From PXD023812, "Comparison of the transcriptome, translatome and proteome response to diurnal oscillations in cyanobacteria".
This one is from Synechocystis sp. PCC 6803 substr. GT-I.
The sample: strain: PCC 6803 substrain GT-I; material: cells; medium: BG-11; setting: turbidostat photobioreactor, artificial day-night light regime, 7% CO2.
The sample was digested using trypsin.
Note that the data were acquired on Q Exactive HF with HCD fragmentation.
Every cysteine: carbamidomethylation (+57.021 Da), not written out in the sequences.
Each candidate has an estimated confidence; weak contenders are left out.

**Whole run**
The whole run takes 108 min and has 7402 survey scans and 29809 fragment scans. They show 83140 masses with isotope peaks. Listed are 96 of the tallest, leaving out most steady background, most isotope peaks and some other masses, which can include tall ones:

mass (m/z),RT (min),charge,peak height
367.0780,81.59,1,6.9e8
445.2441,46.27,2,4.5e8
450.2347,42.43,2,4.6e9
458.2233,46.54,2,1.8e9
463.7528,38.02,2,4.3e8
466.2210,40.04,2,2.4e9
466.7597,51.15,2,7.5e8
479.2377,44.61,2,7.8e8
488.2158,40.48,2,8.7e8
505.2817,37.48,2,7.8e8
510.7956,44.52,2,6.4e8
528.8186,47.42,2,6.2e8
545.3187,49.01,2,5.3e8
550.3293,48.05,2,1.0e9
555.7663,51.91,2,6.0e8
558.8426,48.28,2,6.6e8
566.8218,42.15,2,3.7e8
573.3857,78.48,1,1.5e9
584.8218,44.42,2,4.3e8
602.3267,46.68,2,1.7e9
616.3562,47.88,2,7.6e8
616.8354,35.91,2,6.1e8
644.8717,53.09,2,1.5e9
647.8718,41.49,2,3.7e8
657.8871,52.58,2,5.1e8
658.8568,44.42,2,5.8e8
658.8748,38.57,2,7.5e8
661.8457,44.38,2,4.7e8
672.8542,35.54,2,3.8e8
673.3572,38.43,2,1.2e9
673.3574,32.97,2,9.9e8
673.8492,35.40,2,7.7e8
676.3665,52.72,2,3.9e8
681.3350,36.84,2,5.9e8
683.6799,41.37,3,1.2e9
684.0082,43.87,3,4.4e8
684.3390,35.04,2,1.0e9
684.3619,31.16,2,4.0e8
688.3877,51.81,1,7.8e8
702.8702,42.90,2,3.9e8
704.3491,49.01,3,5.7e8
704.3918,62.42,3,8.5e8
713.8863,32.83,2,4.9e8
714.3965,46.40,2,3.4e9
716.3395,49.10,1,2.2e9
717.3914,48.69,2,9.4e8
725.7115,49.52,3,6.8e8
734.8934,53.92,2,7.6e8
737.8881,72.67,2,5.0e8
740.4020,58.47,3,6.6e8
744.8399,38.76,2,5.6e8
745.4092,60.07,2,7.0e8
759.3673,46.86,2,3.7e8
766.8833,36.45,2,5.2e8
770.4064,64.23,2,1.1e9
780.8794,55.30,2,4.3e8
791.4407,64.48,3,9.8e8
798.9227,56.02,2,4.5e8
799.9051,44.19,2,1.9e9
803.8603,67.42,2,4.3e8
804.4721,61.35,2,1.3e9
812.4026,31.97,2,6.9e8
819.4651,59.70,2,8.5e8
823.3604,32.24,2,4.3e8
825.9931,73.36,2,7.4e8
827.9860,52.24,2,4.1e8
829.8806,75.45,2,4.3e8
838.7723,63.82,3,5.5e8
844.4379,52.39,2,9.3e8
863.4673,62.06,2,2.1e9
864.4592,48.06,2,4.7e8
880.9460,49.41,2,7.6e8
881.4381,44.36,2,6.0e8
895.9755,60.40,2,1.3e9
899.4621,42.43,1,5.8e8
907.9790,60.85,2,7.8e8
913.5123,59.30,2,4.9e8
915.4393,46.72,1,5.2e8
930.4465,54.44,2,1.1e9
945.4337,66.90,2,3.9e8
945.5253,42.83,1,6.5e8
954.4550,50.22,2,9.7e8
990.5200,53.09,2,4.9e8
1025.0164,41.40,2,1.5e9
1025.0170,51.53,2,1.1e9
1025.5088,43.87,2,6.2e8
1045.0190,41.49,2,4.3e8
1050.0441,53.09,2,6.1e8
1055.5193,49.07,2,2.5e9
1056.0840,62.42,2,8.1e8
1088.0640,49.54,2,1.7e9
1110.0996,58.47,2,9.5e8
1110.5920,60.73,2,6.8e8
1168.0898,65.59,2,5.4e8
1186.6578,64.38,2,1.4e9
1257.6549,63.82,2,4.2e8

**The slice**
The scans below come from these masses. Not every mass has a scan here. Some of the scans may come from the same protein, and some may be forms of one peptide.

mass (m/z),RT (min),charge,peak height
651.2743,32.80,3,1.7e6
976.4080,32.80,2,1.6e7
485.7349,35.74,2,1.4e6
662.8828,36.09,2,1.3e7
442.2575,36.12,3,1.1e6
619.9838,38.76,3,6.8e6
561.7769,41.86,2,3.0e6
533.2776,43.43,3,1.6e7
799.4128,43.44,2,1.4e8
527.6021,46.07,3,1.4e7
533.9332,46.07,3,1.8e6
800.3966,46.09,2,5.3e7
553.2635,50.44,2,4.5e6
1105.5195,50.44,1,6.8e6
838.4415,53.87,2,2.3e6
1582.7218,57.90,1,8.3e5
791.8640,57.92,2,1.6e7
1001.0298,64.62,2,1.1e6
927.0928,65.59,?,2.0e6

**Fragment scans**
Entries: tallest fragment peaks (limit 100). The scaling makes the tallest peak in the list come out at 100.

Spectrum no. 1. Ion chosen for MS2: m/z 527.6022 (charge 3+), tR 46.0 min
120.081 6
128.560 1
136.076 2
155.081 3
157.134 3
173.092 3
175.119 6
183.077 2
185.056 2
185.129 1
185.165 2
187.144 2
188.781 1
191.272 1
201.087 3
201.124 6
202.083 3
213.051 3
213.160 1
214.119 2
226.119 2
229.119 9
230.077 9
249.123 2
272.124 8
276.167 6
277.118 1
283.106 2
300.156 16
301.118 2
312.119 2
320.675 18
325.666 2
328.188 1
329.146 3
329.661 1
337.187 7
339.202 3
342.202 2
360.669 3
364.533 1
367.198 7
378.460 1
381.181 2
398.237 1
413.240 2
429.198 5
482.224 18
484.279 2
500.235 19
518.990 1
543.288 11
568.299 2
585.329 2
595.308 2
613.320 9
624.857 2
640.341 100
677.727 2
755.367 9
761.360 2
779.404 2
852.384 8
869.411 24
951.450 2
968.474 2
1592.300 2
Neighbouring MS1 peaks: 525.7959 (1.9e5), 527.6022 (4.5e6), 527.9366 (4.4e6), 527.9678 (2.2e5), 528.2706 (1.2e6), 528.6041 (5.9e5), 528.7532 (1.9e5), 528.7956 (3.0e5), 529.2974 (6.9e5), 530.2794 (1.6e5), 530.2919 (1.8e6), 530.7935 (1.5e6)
Annotation:
157.134 → int. AL-28
173.092 → a2
175.119 → y1
183.077 → b2-18
185.129 → int. AL
185.165 → int. IV-28
201.087 → b2
201.124 → int. LD-28
202.083 → int. ND-28
213.160 → int. IV
214.119 → int. VN
229.119 → int. LD
230.077 → int. ND
272.124 → b3
276.167 → y2
300.156 → int. ALD
320.675 → y6^2
328.188 → int. DIV
329.146 → int. VND
342.202 → int. LDI
367.198 → b4-18
413.240 → int. ALDI
482.224 → b5-18
500.235 → b5
543.288 → y5
585.329 → a6
595.308 → b6-18
613.320 → b6
640.341 → y6
755.367 → y7
852.384 → y8-17
869.411 → y8
951.450 → y9-17
968.474 → y9
Best hit: EAALDIVNDPN(-17.03)GITR
Assignment confidence: 0.70

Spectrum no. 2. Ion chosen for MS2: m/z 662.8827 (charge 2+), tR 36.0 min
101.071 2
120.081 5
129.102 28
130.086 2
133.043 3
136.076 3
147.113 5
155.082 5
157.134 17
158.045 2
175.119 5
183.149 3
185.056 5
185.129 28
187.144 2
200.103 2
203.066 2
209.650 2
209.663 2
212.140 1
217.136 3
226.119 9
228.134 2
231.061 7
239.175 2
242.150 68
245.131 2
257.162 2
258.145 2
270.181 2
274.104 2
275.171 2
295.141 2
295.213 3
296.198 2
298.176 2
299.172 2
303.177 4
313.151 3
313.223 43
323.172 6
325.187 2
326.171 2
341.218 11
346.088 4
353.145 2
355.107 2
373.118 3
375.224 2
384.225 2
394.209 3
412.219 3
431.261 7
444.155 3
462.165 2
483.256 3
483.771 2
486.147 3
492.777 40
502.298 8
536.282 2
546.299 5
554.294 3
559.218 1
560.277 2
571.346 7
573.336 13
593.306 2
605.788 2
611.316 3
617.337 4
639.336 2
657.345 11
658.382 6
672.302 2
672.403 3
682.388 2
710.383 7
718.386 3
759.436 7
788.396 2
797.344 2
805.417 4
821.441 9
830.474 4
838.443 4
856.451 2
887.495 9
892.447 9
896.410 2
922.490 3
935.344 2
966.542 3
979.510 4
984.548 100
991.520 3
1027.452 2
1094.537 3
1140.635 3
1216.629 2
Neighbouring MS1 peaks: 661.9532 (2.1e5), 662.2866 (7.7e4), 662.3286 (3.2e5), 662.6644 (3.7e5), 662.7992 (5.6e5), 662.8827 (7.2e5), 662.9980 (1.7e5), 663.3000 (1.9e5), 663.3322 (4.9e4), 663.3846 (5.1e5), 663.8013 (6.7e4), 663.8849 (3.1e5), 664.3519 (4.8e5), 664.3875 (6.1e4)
Annotation:
101.071 → imm Q
129.102 → y1-18
130.086 → y1-17
147.113 → y1
155.082 → int. PG
157.134 → a2
185.129 → b2
200.103 → int. AAG
226.119 → int. PGA
228.134 → int. VQ
242.150 → b3
257.162 → y2-18
258.145 → y2-17
270.181 → int. LGV
275.171 → y2
299.172 → int. VAAG
313.151 → int. PGAS
313.223 → a4
325.187 → int. VPGA
341.218 → b4
412.219 → int. PGASV
431.261 → y4
483.256 → int. PGASVA
483.771 → y11-18^2
492.777 → y11^2
502.298 → y5
573.336 → y6
672.403 → y7
759.436 → y8
830.474 → y9
887.495 → y10
966.542 → y11-18
984.548 → y11
1140.635 → y13
Best hit: ALGVPGASVAAGVQK
Assignment confidence: 0.99

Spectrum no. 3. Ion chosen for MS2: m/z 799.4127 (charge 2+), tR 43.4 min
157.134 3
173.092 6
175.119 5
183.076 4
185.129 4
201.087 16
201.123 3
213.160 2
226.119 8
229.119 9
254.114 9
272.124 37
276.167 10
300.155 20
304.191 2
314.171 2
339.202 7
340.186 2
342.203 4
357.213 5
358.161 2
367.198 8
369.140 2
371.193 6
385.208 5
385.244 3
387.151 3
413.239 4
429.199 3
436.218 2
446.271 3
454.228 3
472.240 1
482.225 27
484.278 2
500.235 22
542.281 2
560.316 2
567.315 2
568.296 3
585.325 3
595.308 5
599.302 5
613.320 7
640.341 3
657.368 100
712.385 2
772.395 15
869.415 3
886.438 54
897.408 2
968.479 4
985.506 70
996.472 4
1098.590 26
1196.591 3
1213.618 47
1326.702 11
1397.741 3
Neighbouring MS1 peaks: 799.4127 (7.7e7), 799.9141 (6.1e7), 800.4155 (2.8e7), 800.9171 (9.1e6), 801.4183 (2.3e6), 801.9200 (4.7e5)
Annotation:
157.134 → int. AL-28
173.092 → a2
175.119 → y1
183.076 → b2-18
185.129 → int. AL
201.087 → b2
201.123 → int. LD-28
213.160 → int. IV
229.119 → int. LD
254.114 → b3-18
272.124 → b3
276.167 → y2
300.155 → int. ALD
342.203 → int. LDI
357.213 → a4
367.198 → b4-18
371.193 → int. AALD
385.208 → b4
413.239 → int. ALDI
446.271 → y4
472.240 → a5
482.225 → b5-18
500.235 → b5
560.316 → y5
585.325 → a6
595.308 → b6-18
613.320 → b6
640.341 → y6-17
657.368 → y6
712.385 → b7
772.395 → y7
869.415 → y8-17
886.438 → y8
968.479 → y9-17
985.506 → y9
1098.590 → y10
1196.591 → y11-17
1213.618 → y11
1326.702 → y12
1397.741 → y13
Best hit: EAALDIVNDPNGITR
Assignment confidence: 0.99

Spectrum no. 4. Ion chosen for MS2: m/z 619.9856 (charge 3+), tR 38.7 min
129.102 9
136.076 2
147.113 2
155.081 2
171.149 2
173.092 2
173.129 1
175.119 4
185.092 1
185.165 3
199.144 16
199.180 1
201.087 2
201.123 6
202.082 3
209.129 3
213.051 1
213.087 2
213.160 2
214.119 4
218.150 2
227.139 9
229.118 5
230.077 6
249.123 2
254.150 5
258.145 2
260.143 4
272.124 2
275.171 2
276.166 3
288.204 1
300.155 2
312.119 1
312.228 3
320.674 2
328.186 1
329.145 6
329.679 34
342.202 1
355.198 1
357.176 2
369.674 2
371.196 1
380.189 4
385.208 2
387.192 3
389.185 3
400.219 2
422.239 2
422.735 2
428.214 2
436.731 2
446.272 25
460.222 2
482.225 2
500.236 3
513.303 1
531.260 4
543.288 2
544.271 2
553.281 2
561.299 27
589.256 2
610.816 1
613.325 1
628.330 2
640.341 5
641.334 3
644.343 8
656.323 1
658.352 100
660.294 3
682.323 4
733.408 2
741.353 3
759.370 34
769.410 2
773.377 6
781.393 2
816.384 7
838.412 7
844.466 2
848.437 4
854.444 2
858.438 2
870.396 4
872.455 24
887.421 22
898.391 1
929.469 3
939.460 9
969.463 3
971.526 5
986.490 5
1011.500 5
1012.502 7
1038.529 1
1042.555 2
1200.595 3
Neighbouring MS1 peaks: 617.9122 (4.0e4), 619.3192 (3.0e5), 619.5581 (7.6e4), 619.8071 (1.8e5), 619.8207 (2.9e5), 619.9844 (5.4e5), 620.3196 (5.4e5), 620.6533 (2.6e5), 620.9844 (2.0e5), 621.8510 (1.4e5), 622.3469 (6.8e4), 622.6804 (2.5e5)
Against scan 3, this peptide measures about 260.12 Da heavier. Shared peaks include scan 3's y1, y2 and y4.
Annotation:
173.092 → int. EA-28
175.119 → y1
185.092 → int. DP-28
185.165 → int. IV-28
201.087 → int. EA
201.123 → int. LD-28
202.082 → int. ND-28
213.087 → int. DP
213.160 → int. IV
214.119 → int. VN
229.118 → int. LD
230.077 → int. ND
258.145 → int. KE
260.143 → b2
272.124 → int. EAA
276.166 → y2
300.155 → int. ALD
320.674 → y6-18^2
328.186 → int. DIV
329.145 → int. VND
329.679 → y6^2
342.202 → int. LDI
380.189 → b7^2
385.208 → int. EAAL
387.192 → y7^2
389.185 → b3
400.219 → int. KEAA
428.214 → b8-17^2
436.731 → b8^2
446.272 → y4
460.222 → b4
531.260 → b5
543.288 → b10^2
544.271 → y5-17
561.299 → y5
640.341 → y6-18
644.343 → b6
658.352 → y6
741.353 → b7-18
759.370 → b7
773.377 → y7
854.444 → b8-18
870.396 → y8-17
872.455 → b8
887.421 → y8
929.469 → precursor^2
969.463 → y9-17
971.526 → b9
986.490 → y9
1200.595 → b11
Best hit: MKEAALDIVNDPN(+0.98)GITR
Assignment confidence: 0.99

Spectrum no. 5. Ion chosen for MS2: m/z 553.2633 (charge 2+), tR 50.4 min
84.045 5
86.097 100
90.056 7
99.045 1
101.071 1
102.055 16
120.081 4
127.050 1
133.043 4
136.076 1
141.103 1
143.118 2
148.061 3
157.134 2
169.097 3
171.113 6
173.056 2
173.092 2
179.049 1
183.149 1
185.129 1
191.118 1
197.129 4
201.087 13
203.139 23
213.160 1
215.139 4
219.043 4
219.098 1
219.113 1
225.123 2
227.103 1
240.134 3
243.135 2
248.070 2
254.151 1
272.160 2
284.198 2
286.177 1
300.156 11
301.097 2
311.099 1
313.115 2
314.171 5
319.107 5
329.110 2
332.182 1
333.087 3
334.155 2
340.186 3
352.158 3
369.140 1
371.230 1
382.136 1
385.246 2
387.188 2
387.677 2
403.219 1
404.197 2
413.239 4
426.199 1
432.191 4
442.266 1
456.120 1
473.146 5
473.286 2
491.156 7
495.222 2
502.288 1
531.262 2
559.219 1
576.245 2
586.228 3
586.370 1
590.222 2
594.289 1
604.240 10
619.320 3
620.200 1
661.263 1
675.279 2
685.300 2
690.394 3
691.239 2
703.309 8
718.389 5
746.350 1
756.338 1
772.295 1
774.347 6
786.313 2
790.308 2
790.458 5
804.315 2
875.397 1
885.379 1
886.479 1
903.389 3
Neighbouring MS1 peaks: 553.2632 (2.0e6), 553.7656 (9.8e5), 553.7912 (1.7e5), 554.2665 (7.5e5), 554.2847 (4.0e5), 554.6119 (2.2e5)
Annotation:
84.045 → imm E-18
86.097 → imm L/I
90.056 → y1
102.055 → imm E
133.043 → imm C(cam)
143.118 → int. VA-28
171.113 → int. VA
173.056 → b2
173.092 → int. AE-28
185.129 → y2-18
201.087 → int. AE
203.139 → y2
213.160 → int. IV
215.139 → int. EI-28
225.123 → int. EI-18
243.135 → int. EI
248.070 → int. CS
254.151 → int. SAI-18
272.160 → int. SAI
284.198 → int. AIV
300.156 → int. VAE
301.097 → int. CSA-18
314.171 → y3-18
319.107 → int. CSA
332.182 → y3
333.087 → b3
371.230 → int. SAIV
403.219 → y4
413.239 → int. IVAE
432.191 → int. CSAI
473.146 → b5-18
491.156 → b5
502.288 → y5
576.245 → a6
586.228 → b6-18
604.240 → b6
685.300 → b7-18
703.309 → b7
746.350 → a8
756.338 → b8-18
774.347 → b8
875.397 → a9
885.379 → b9-18
903.389 → b9
Best hit: GDCSAIVAEIA
Assignment confidence: 0.99

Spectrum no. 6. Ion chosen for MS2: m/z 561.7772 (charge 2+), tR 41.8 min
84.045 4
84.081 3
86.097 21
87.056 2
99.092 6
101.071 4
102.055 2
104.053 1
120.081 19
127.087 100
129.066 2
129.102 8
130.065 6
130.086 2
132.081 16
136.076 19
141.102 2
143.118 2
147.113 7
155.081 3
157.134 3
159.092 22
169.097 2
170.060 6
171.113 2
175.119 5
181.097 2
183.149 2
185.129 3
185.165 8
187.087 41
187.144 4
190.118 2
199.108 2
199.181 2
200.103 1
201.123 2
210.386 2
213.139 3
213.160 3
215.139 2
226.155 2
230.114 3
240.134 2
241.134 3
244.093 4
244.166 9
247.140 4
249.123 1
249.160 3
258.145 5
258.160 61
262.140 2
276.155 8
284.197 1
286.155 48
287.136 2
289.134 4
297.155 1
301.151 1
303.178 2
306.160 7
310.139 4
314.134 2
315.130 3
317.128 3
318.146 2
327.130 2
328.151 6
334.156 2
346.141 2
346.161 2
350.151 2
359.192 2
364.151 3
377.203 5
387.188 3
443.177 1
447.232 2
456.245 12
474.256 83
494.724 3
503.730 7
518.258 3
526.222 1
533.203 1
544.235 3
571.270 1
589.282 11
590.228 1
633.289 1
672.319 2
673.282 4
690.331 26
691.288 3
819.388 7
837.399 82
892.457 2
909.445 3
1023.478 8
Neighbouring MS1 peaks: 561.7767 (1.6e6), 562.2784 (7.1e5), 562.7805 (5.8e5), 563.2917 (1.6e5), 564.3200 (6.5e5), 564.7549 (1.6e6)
Annotation:
84.045 → imm E-18
84.081 → imm K-17
102.055 → imm E
120.081 → imm F
129.102 → y1-18
130.086 → y1-17
147.113 → y1
159.092 → imm W
171.113 → int. PT-28
181.097 → int. PT-18
199.108 → int. PT
249.123 → int. FT
258.145 → y2-18
258.160 → a2
276.155 → y2
286.155 → b2
306.160 → int. WF-28
310.139 → int. PTE-18
314.134 → int. TDP
328.151 → int. PTE
334.156 → int. WF
346.141 → int. FTD-18
359.192 → y3-18
364.151 → int. FTD
377.203 → y3
443.177 → int. DPTE
456.245 → y4-18
474.256 → y4
503.730 → y8-17^2
571.270 → y5-18
589.282 → y5
672.319 → y6-18
690.331 → y6
819.388 → y7-18
837.399 → y7
1023.478 → y8
Best hit: VWFTDPTEK
Assignment confidence: 0.99

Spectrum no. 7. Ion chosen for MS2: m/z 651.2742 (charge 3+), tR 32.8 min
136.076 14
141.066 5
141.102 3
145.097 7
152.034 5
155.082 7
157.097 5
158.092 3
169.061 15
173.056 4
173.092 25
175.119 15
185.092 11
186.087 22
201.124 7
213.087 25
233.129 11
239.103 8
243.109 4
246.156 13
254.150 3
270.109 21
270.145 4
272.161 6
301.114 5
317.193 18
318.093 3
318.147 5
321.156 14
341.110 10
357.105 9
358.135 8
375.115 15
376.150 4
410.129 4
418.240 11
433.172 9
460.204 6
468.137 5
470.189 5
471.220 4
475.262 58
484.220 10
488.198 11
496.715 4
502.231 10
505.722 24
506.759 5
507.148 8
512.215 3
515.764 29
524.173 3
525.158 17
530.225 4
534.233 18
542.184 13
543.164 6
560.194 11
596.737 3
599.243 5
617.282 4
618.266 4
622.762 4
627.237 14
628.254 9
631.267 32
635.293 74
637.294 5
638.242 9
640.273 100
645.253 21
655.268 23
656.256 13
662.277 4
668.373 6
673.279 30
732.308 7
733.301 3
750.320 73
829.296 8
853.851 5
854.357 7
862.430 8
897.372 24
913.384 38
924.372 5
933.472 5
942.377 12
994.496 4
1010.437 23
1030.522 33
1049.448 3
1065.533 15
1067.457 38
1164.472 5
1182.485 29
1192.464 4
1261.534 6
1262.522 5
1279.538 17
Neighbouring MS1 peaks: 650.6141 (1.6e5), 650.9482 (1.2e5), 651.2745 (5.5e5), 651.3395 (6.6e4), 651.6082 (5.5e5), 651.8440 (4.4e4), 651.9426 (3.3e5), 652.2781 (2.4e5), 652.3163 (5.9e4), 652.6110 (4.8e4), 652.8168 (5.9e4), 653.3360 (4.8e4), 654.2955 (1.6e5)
Annotation:
136.076 → imm Y
145.097 → int. TA-28
155.082 → int. GP
158.092 → a2
169.061 → b2-17
173.056 → int. GD
173.092 → int. TA
175.119 → y1
185.092 → int. PD-28
186.087 → b2
213.087 → int. PD
243.109 → b3
246.156 → y2
270.109 → int. PDG
301.114 → int. QGD
317.193 → y3
318.093 → int. DSD
318.147 → y6^2
341.110 → b4-17
358.135 → b4
375.115 → int. GDSD
376.150 → int. PYD
418.240 → y4
433.172 → int. DGPY
475.262 → y5
496.715 → y9-18^2
505.722 → y9^2
530.225 → int. PDGPY
534.233 → y10^2
542.184 → b6-18
543.164 → b6-17
560.194 → b6
617.282 → y6-18
618.266 → y6-17
631.267 → y12-18^2
635.293 → y6
640.273 → y12^2
645.253 → int. PDGPYD
655.268 → b7-18
656.256 → b7-17
673.279 → b7
732.308 → y7-18
750.320 → y7
913.384 → y8
924.372 → b10-18
942.377 → b10
1010.437 → y9
1049.448 → y10-18
1067.457 → y10
1164.472 → y11-18
1182.485 → y11
1261.534 → y12-18
1262.522 → y12-17
1279.538 → y12
Best hit: GQGDSDIPDGPYDCGTAAR
Assignment confidence: 0.99

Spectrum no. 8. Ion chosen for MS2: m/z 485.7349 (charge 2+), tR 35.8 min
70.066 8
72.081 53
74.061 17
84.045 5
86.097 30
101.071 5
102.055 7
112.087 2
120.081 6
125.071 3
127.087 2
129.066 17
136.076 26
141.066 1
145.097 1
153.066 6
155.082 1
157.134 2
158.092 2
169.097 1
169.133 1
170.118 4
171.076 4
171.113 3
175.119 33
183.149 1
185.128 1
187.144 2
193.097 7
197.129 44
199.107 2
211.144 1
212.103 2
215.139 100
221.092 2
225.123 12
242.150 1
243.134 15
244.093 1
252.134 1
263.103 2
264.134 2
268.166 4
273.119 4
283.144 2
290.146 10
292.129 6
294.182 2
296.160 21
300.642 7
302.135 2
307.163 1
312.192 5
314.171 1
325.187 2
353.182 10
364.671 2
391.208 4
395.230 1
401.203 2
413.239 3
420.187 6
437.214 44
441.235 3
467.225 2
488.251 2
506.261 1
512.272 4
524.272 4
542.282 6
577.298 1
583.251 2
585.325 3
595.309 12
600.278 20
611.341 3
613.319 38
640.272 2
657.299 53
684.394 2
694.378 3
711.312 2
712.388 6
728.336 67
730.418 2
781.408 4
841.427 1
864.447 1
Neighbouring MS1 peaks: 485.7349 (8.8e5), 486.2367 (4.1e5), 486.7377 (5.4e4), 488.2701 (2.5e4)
Annotation:
84.045 → imm E-18
86.097 → imm L/I
101.071 → int. AG-28
102.055 → a1
112.087 → imm R-17
120.081 → imm F
129.066 → int. AG
136.076 → imm Y
157.134 → int. IA-28
158.092 → y1-17
175.119 → y1
185.128 → int. IA
193.097 → int. GY-28
215.139 → a2
221.092 → int. GY
225.123 → b2-18
242.150 → int. IAG
243.134 → b2
263.103 → int. FD
273.119 → y2-17
290.146 → y2
292.129 → y4-17^2
296.160 → b3-18
300.642 → y4^2
314.171 → b3
353.182 → b4-18
364.671 → y6^2
420.187 → y3-17
437.214 → y3
583.251 → y4-17
600.278 → y4
640.272 → y5-17
657.299 → y5
711.312 → y6-17
728.336 → y6
841.427 → y7
Best hit: EIAGYFDR
Assignment confidence: 0.99

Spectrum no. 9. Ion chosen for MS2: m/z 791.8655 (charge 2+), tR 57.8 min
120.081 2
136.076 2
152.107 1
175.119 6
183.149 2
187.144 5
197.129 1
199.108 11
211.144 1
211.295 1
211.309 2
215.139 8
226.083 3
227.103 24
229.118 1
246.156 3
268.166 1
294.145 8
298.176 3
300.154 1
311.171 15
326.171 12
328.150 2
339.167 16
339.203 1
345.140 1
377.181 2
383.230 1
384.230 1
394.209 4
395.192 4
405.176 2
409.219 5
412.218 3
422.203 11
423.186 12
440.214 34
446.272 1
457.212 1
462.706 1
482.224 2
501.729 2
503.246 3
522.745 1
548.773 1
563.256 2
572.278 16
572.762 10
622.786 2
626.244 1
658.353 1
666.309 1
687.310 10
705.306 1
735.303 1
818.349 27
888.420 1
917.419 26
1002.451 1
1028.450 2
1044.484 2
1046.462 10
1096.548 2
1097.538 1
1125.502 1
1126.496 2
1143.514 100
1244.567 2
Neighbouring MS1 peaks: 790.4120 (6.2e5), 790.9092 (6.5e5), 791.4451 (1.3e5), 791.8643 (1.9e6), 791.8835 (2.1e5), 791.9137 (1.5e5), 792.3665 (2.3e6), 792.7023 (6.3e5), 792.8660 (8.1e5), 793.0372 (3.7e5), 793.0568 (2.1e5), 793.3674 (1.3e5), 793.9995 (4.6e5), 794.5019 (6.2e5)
Annotation:
136.076 → imm Y
175.119 → y1
187.144 → int. LT-28
197.129 → int. LT-18
199.108 → int. TP
215.139 → int. LT
226.083 → b2
227.103 → int. PE
229.118 → int. EV
246.156 → y2
311.171 → a3
326.171 → int. PEV
328.150 → int. TPE
339.167 → b3
409.219 → y3
412.218 → a4
422.203 → b4-18
423.186 → b4-17
440.214 → b4
457.212 → int. PEVM
563.256 → y9-18^2
572.278 → y4
622.786 → y10^2
666.309 → b6
687.310 → y5
735.303 → int. PEVMDY
818.349 → y6
917.419 → y7
1028.450 → y8-18
1046.462 → y8
1125.502 → y9-18
1126.496 → y9-17
1143.514 → y9
1244.567 → y10
Best hit: (-17.03)-QNLTPEVMDYYAR
Assignment confidence: 0.99

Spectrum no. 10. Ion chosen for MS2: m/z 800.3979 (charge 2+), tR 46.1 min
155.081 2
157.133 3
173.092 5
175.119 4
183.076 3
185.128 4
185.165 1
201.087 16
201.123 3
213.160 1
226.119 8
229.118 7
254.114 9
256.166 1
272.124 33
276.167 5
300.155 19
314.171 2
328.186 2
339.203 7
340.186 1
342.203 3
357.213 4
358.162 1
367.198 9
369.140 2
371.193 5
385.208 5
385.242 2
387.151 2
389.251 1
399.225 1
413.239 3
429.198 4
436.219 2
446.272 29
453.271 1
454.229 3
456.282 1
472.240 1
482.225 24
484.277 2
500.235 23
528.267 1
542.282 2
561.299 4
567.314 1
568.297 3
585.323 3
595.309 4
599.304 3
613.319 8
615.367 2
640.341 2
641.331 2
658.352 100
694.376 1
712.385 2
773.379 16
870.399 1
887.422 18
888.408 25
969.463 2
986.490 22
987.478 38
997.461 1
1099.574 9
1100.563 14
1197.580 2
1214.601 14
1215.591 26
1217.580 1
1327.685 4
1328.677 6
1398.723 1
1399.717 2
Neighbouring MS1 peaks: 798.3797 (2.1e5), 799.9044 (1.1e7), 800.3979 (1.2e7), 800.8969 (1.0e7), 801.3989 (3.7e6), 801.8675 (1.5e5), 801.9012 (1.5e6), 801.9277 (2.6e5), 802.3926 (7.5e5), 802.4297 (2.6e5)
Against scan 3, the neutral mass is about 1.97 Da heavier. The peaks in common include that scan's b3, b4, b5, b6, b7, y1, y2 and y4. Moved by the same mass: that scan's y8 to 888.408, y9 to 987.478, y10 to 1100.563, y11 to 1215.591, y12 to 1328.677.
Annotation:
157.133 → int. AL-28
173.092 → a2
175.119 → y1
183.076 → b2-18
185.128 → int. AL
185.165 → int. IV-28
201.087 → b2
201.123 → int. LD-28
213.160 → int. IV
229.118 → int. LD
254.114 → b3-18
256.166 → int. AAL
272.124 → b3
276.167 → y2
300.155 → int. ALD
328.186 → int. DIV
342.203 → int. LDI
357.213 → a4
367.198 → b4-18
371.193 → int. AALD
385.208 → b4
389.251 → y3
413.239 → int. ALDI
446.272 → y4
472.240 → a5
482.225 → b5-18
500.235 → b5
561.299 → y5
585.323 → a6
595.309 → b6-18
613.319 → b6
640.341 → y6-18
641.331 → y6-17
658.352 → y6
694.376 → b7-18
712.385 → b7
773.379 → y7
870.399 → y8-18
888.408 → y8
969.463 → y9-18
987.478 → y9
1100.563 → y10
1197.580 → y11-18
1215.591 → y11
1328.677 → y12
1399.717 → y13
Best hit: EAALDIVN(+0.98)DPN(+0.98)GITR
Assignment confidence: 0.95

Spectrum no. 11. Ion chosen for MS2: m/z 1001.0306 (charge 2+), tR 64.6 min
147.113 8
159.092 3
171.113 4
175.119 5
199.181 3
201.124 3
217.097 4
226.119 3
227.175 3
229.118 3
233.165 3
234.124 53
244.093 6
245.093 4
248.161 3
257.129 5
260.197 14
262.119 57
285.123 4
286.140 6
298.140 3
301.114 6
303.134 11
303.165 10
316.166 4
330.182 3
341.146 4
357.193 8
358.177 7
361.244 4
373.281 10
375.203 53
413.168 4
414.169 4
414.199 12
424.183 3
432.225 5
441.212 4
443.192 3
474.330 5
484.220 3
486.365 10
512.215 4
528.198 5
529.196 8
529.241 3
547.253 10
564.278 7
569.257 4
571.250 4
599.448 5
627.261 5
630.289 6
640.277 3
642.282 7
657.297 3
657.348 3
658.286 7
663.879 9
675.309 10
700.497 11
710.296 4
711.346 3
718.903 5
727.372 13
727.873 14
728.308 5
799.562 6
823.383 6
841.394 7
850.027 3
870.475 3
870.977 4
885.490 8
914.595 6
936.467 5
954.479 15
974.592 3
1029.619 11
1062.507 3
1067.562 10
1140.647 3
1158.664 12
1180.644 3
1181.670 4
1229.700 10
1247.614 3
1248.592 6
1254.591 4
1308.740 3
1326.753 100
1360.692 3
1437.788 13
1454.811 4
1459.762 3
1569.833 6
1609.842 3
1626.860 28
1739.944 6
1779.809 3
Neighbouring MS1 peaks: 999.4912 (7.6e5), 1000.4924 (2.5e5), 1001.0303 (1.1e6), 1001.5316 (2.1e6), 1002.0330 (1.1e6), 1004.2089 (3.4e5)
Annotation:
147.113 → y1
171.113 → int. LG
199.181 → int. LL-28
201.124 → int. VT
226.119 → int. QP
227.175 → int. LL
234.124 → a2
244.093 → int. DQ
245.093 → b2-17
260.197 → y2
262.119 → b2
286.140 → int. LGD
298.140 → int. PAE
301.114 → int. GDQ
341.146 → int. DQP
357.193 → b3-18
358.177 → b3-17
373.281 → y3
375.203 → b3
413.168 → int. PAED
414.199 → int. LGDQ
432.225 → b4
486.365 → y4
529.241 → b5-18
547.253 → b5
599.448 → y5
627.261 → int. PAEDDV
657.297 → b6-18
658.286 → b6-17
663.879 → y12^2
675.309 → b6
700.497 → y6
718.903 → y13-18^2
799.562 → y7
870.475 → y16^2
870.977 → y16^2+i
914.595 → y8
1029.619 → y9
1140.647 → y10-18
1158.664 → y10
1229.700 → y11
1308.740 → y12-18
1326.753 → y12
1437.788 → y13-17
1454.811 → y13
1569.833 → y14
1609.842 → y15-17
1626.860 → y15
1739.944 → y16
Best hit: NFLGDQPAEDDVTLLILK
Assignment confidence: 0.99

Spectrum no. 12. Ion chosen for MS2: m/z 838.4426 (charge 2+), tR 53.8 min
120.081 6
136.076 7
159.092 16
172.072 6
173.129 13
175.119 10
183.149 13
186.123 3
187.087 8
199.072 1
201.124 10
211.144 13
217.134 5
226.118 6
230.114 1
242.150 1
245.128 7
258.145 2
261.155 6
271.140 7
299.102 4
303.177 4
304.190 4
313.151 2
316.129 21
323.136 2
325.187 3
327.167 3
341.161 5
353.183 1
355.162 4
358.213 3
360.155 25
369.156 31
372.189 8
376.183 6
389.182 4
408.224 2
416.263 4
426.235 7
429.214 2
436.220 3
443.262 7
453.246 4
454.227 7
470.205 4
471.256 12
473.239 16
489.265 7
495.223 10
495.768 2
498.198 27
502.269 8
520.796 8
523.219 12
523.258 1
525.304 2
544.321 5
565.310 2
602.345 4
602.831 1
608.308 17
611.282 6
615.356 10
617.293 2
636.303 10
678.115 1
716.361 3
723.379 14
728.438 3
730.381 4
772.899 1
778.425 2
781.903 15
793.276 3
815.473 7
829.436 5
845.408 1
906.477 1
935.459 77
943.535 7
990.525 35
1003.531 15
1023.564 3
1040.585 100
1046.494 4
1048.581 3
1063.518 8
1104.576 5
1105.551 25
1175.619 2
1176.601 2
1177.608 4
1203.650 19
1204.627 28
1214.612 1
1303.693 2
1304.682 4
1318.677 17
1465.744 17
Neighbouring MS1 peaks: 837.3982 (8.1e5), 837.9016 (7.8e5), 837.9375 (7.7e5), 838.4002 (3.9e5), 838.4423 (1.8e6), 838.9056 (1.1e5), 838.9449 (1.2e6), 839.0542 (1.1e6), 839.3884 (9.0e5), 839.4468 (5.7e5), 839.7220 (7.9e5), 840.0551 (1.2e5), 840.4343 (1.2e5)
Annotation:
120.081 → imm F
136.076 → imm Y
175.119 → y1
183.149 → a2
211.144 → b2
313.151 → int. PQS
358.213 → b3
360.155 → int. PFD
389.182 → int. YPQ
416.263 → y3
426.235 → int. PQSL
473.239 → b4
520.796 → y9^2
523.219 → int. PFDY
544.321 → y4
608.308 → a5
615.356 → y5
636.303 → b5
728.438 → y6
772.899 → y13-18^2
781.903 → y13^2
815.473 → y7
829.436 → precursor-18^2
943.535 → y8
1023.564 → y9-17
1040.585 → y9
1203.650 → y10
1318.677 → y11
1465.744 → y12
Best hit: LPFDYPQSLAQQLR
Assignment confidence: 0.99

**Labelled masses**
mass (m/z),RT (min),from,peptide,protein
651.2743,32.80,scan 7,GQGDSDIPDGPYDCGTAAR,Sll1305 protein (P73598)
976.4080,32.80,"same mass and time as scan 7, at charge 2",GQGDSDIPDGPYDCGTAAR,Sll1305 protein (P73598)
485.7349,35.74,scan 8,EIAGYFDR,cpcB
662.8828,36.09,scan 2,ALGVPGASVAAGVQK,cpcB
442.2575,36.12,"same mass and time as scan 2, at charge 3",ALGVPGASVAAGVQK,cpcB
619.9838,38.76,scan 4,MKEAALDIVNDPN(+0.98)GITR,cpcB
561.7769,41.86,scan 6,VWFTDPTEK,Sll1233 protein (P74011)
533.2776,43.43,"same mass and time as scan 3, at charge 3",EAALDIVNDPNGITR,cpcB
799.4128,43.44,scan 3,EAALDIVNDPNGITR,cpcB
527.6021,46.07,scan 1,EAALDIVNDPN(-17.03)GITR (uncertain),"cpcB, if the peptide is right"
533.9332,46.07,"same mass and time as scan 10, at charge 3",EAALDIVN(+0.98)DPN(+0.98)GITR,cpcB
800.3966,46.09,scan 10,EAALDIVN(+0.98)DPN(+0.98)GITR,cpcB
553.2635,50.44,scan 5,GDCSAIVAEIA,cpcB
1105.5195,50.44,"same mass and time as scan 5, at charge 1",GDCSAIVAEIA,cpcB
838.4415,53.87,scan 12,LPFDYPQSLAQQLR,Sll1233 protein (P74011)
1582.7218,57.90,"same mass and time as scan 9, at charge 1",(-17.03)-QNLTPEVMDYYAR,Sll1305 protein (P73598)
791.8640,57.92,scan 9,(-17.03)-QNLTPEVMDYYAR,Sll1305 protein (P73598)
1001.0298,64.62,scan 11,NFLGDQPAEDDVTLLILK,Sll1365 protein (P74554)
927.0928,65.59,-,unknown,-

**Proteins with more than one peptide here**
- Scans 2, 3, 4, 5, 8 and 10: 5 peptides of C-phycocyanin beta subunit (cpcB, Q54714). These scans cover residues 119-166 of its 172 residues. Scan 1 may belong here too.
- Scans 6 and 12: 2 peptides of Sll1233 protein (sll1233, P74011). These scans cover residues 65-73 and 101-114 of its 294 residues.
- Scans 7 and 9: 2 peptides of Sll1305 protein (sll1305, P73598). These scans cover residues 70-88 and 188-200 of its 295 residues.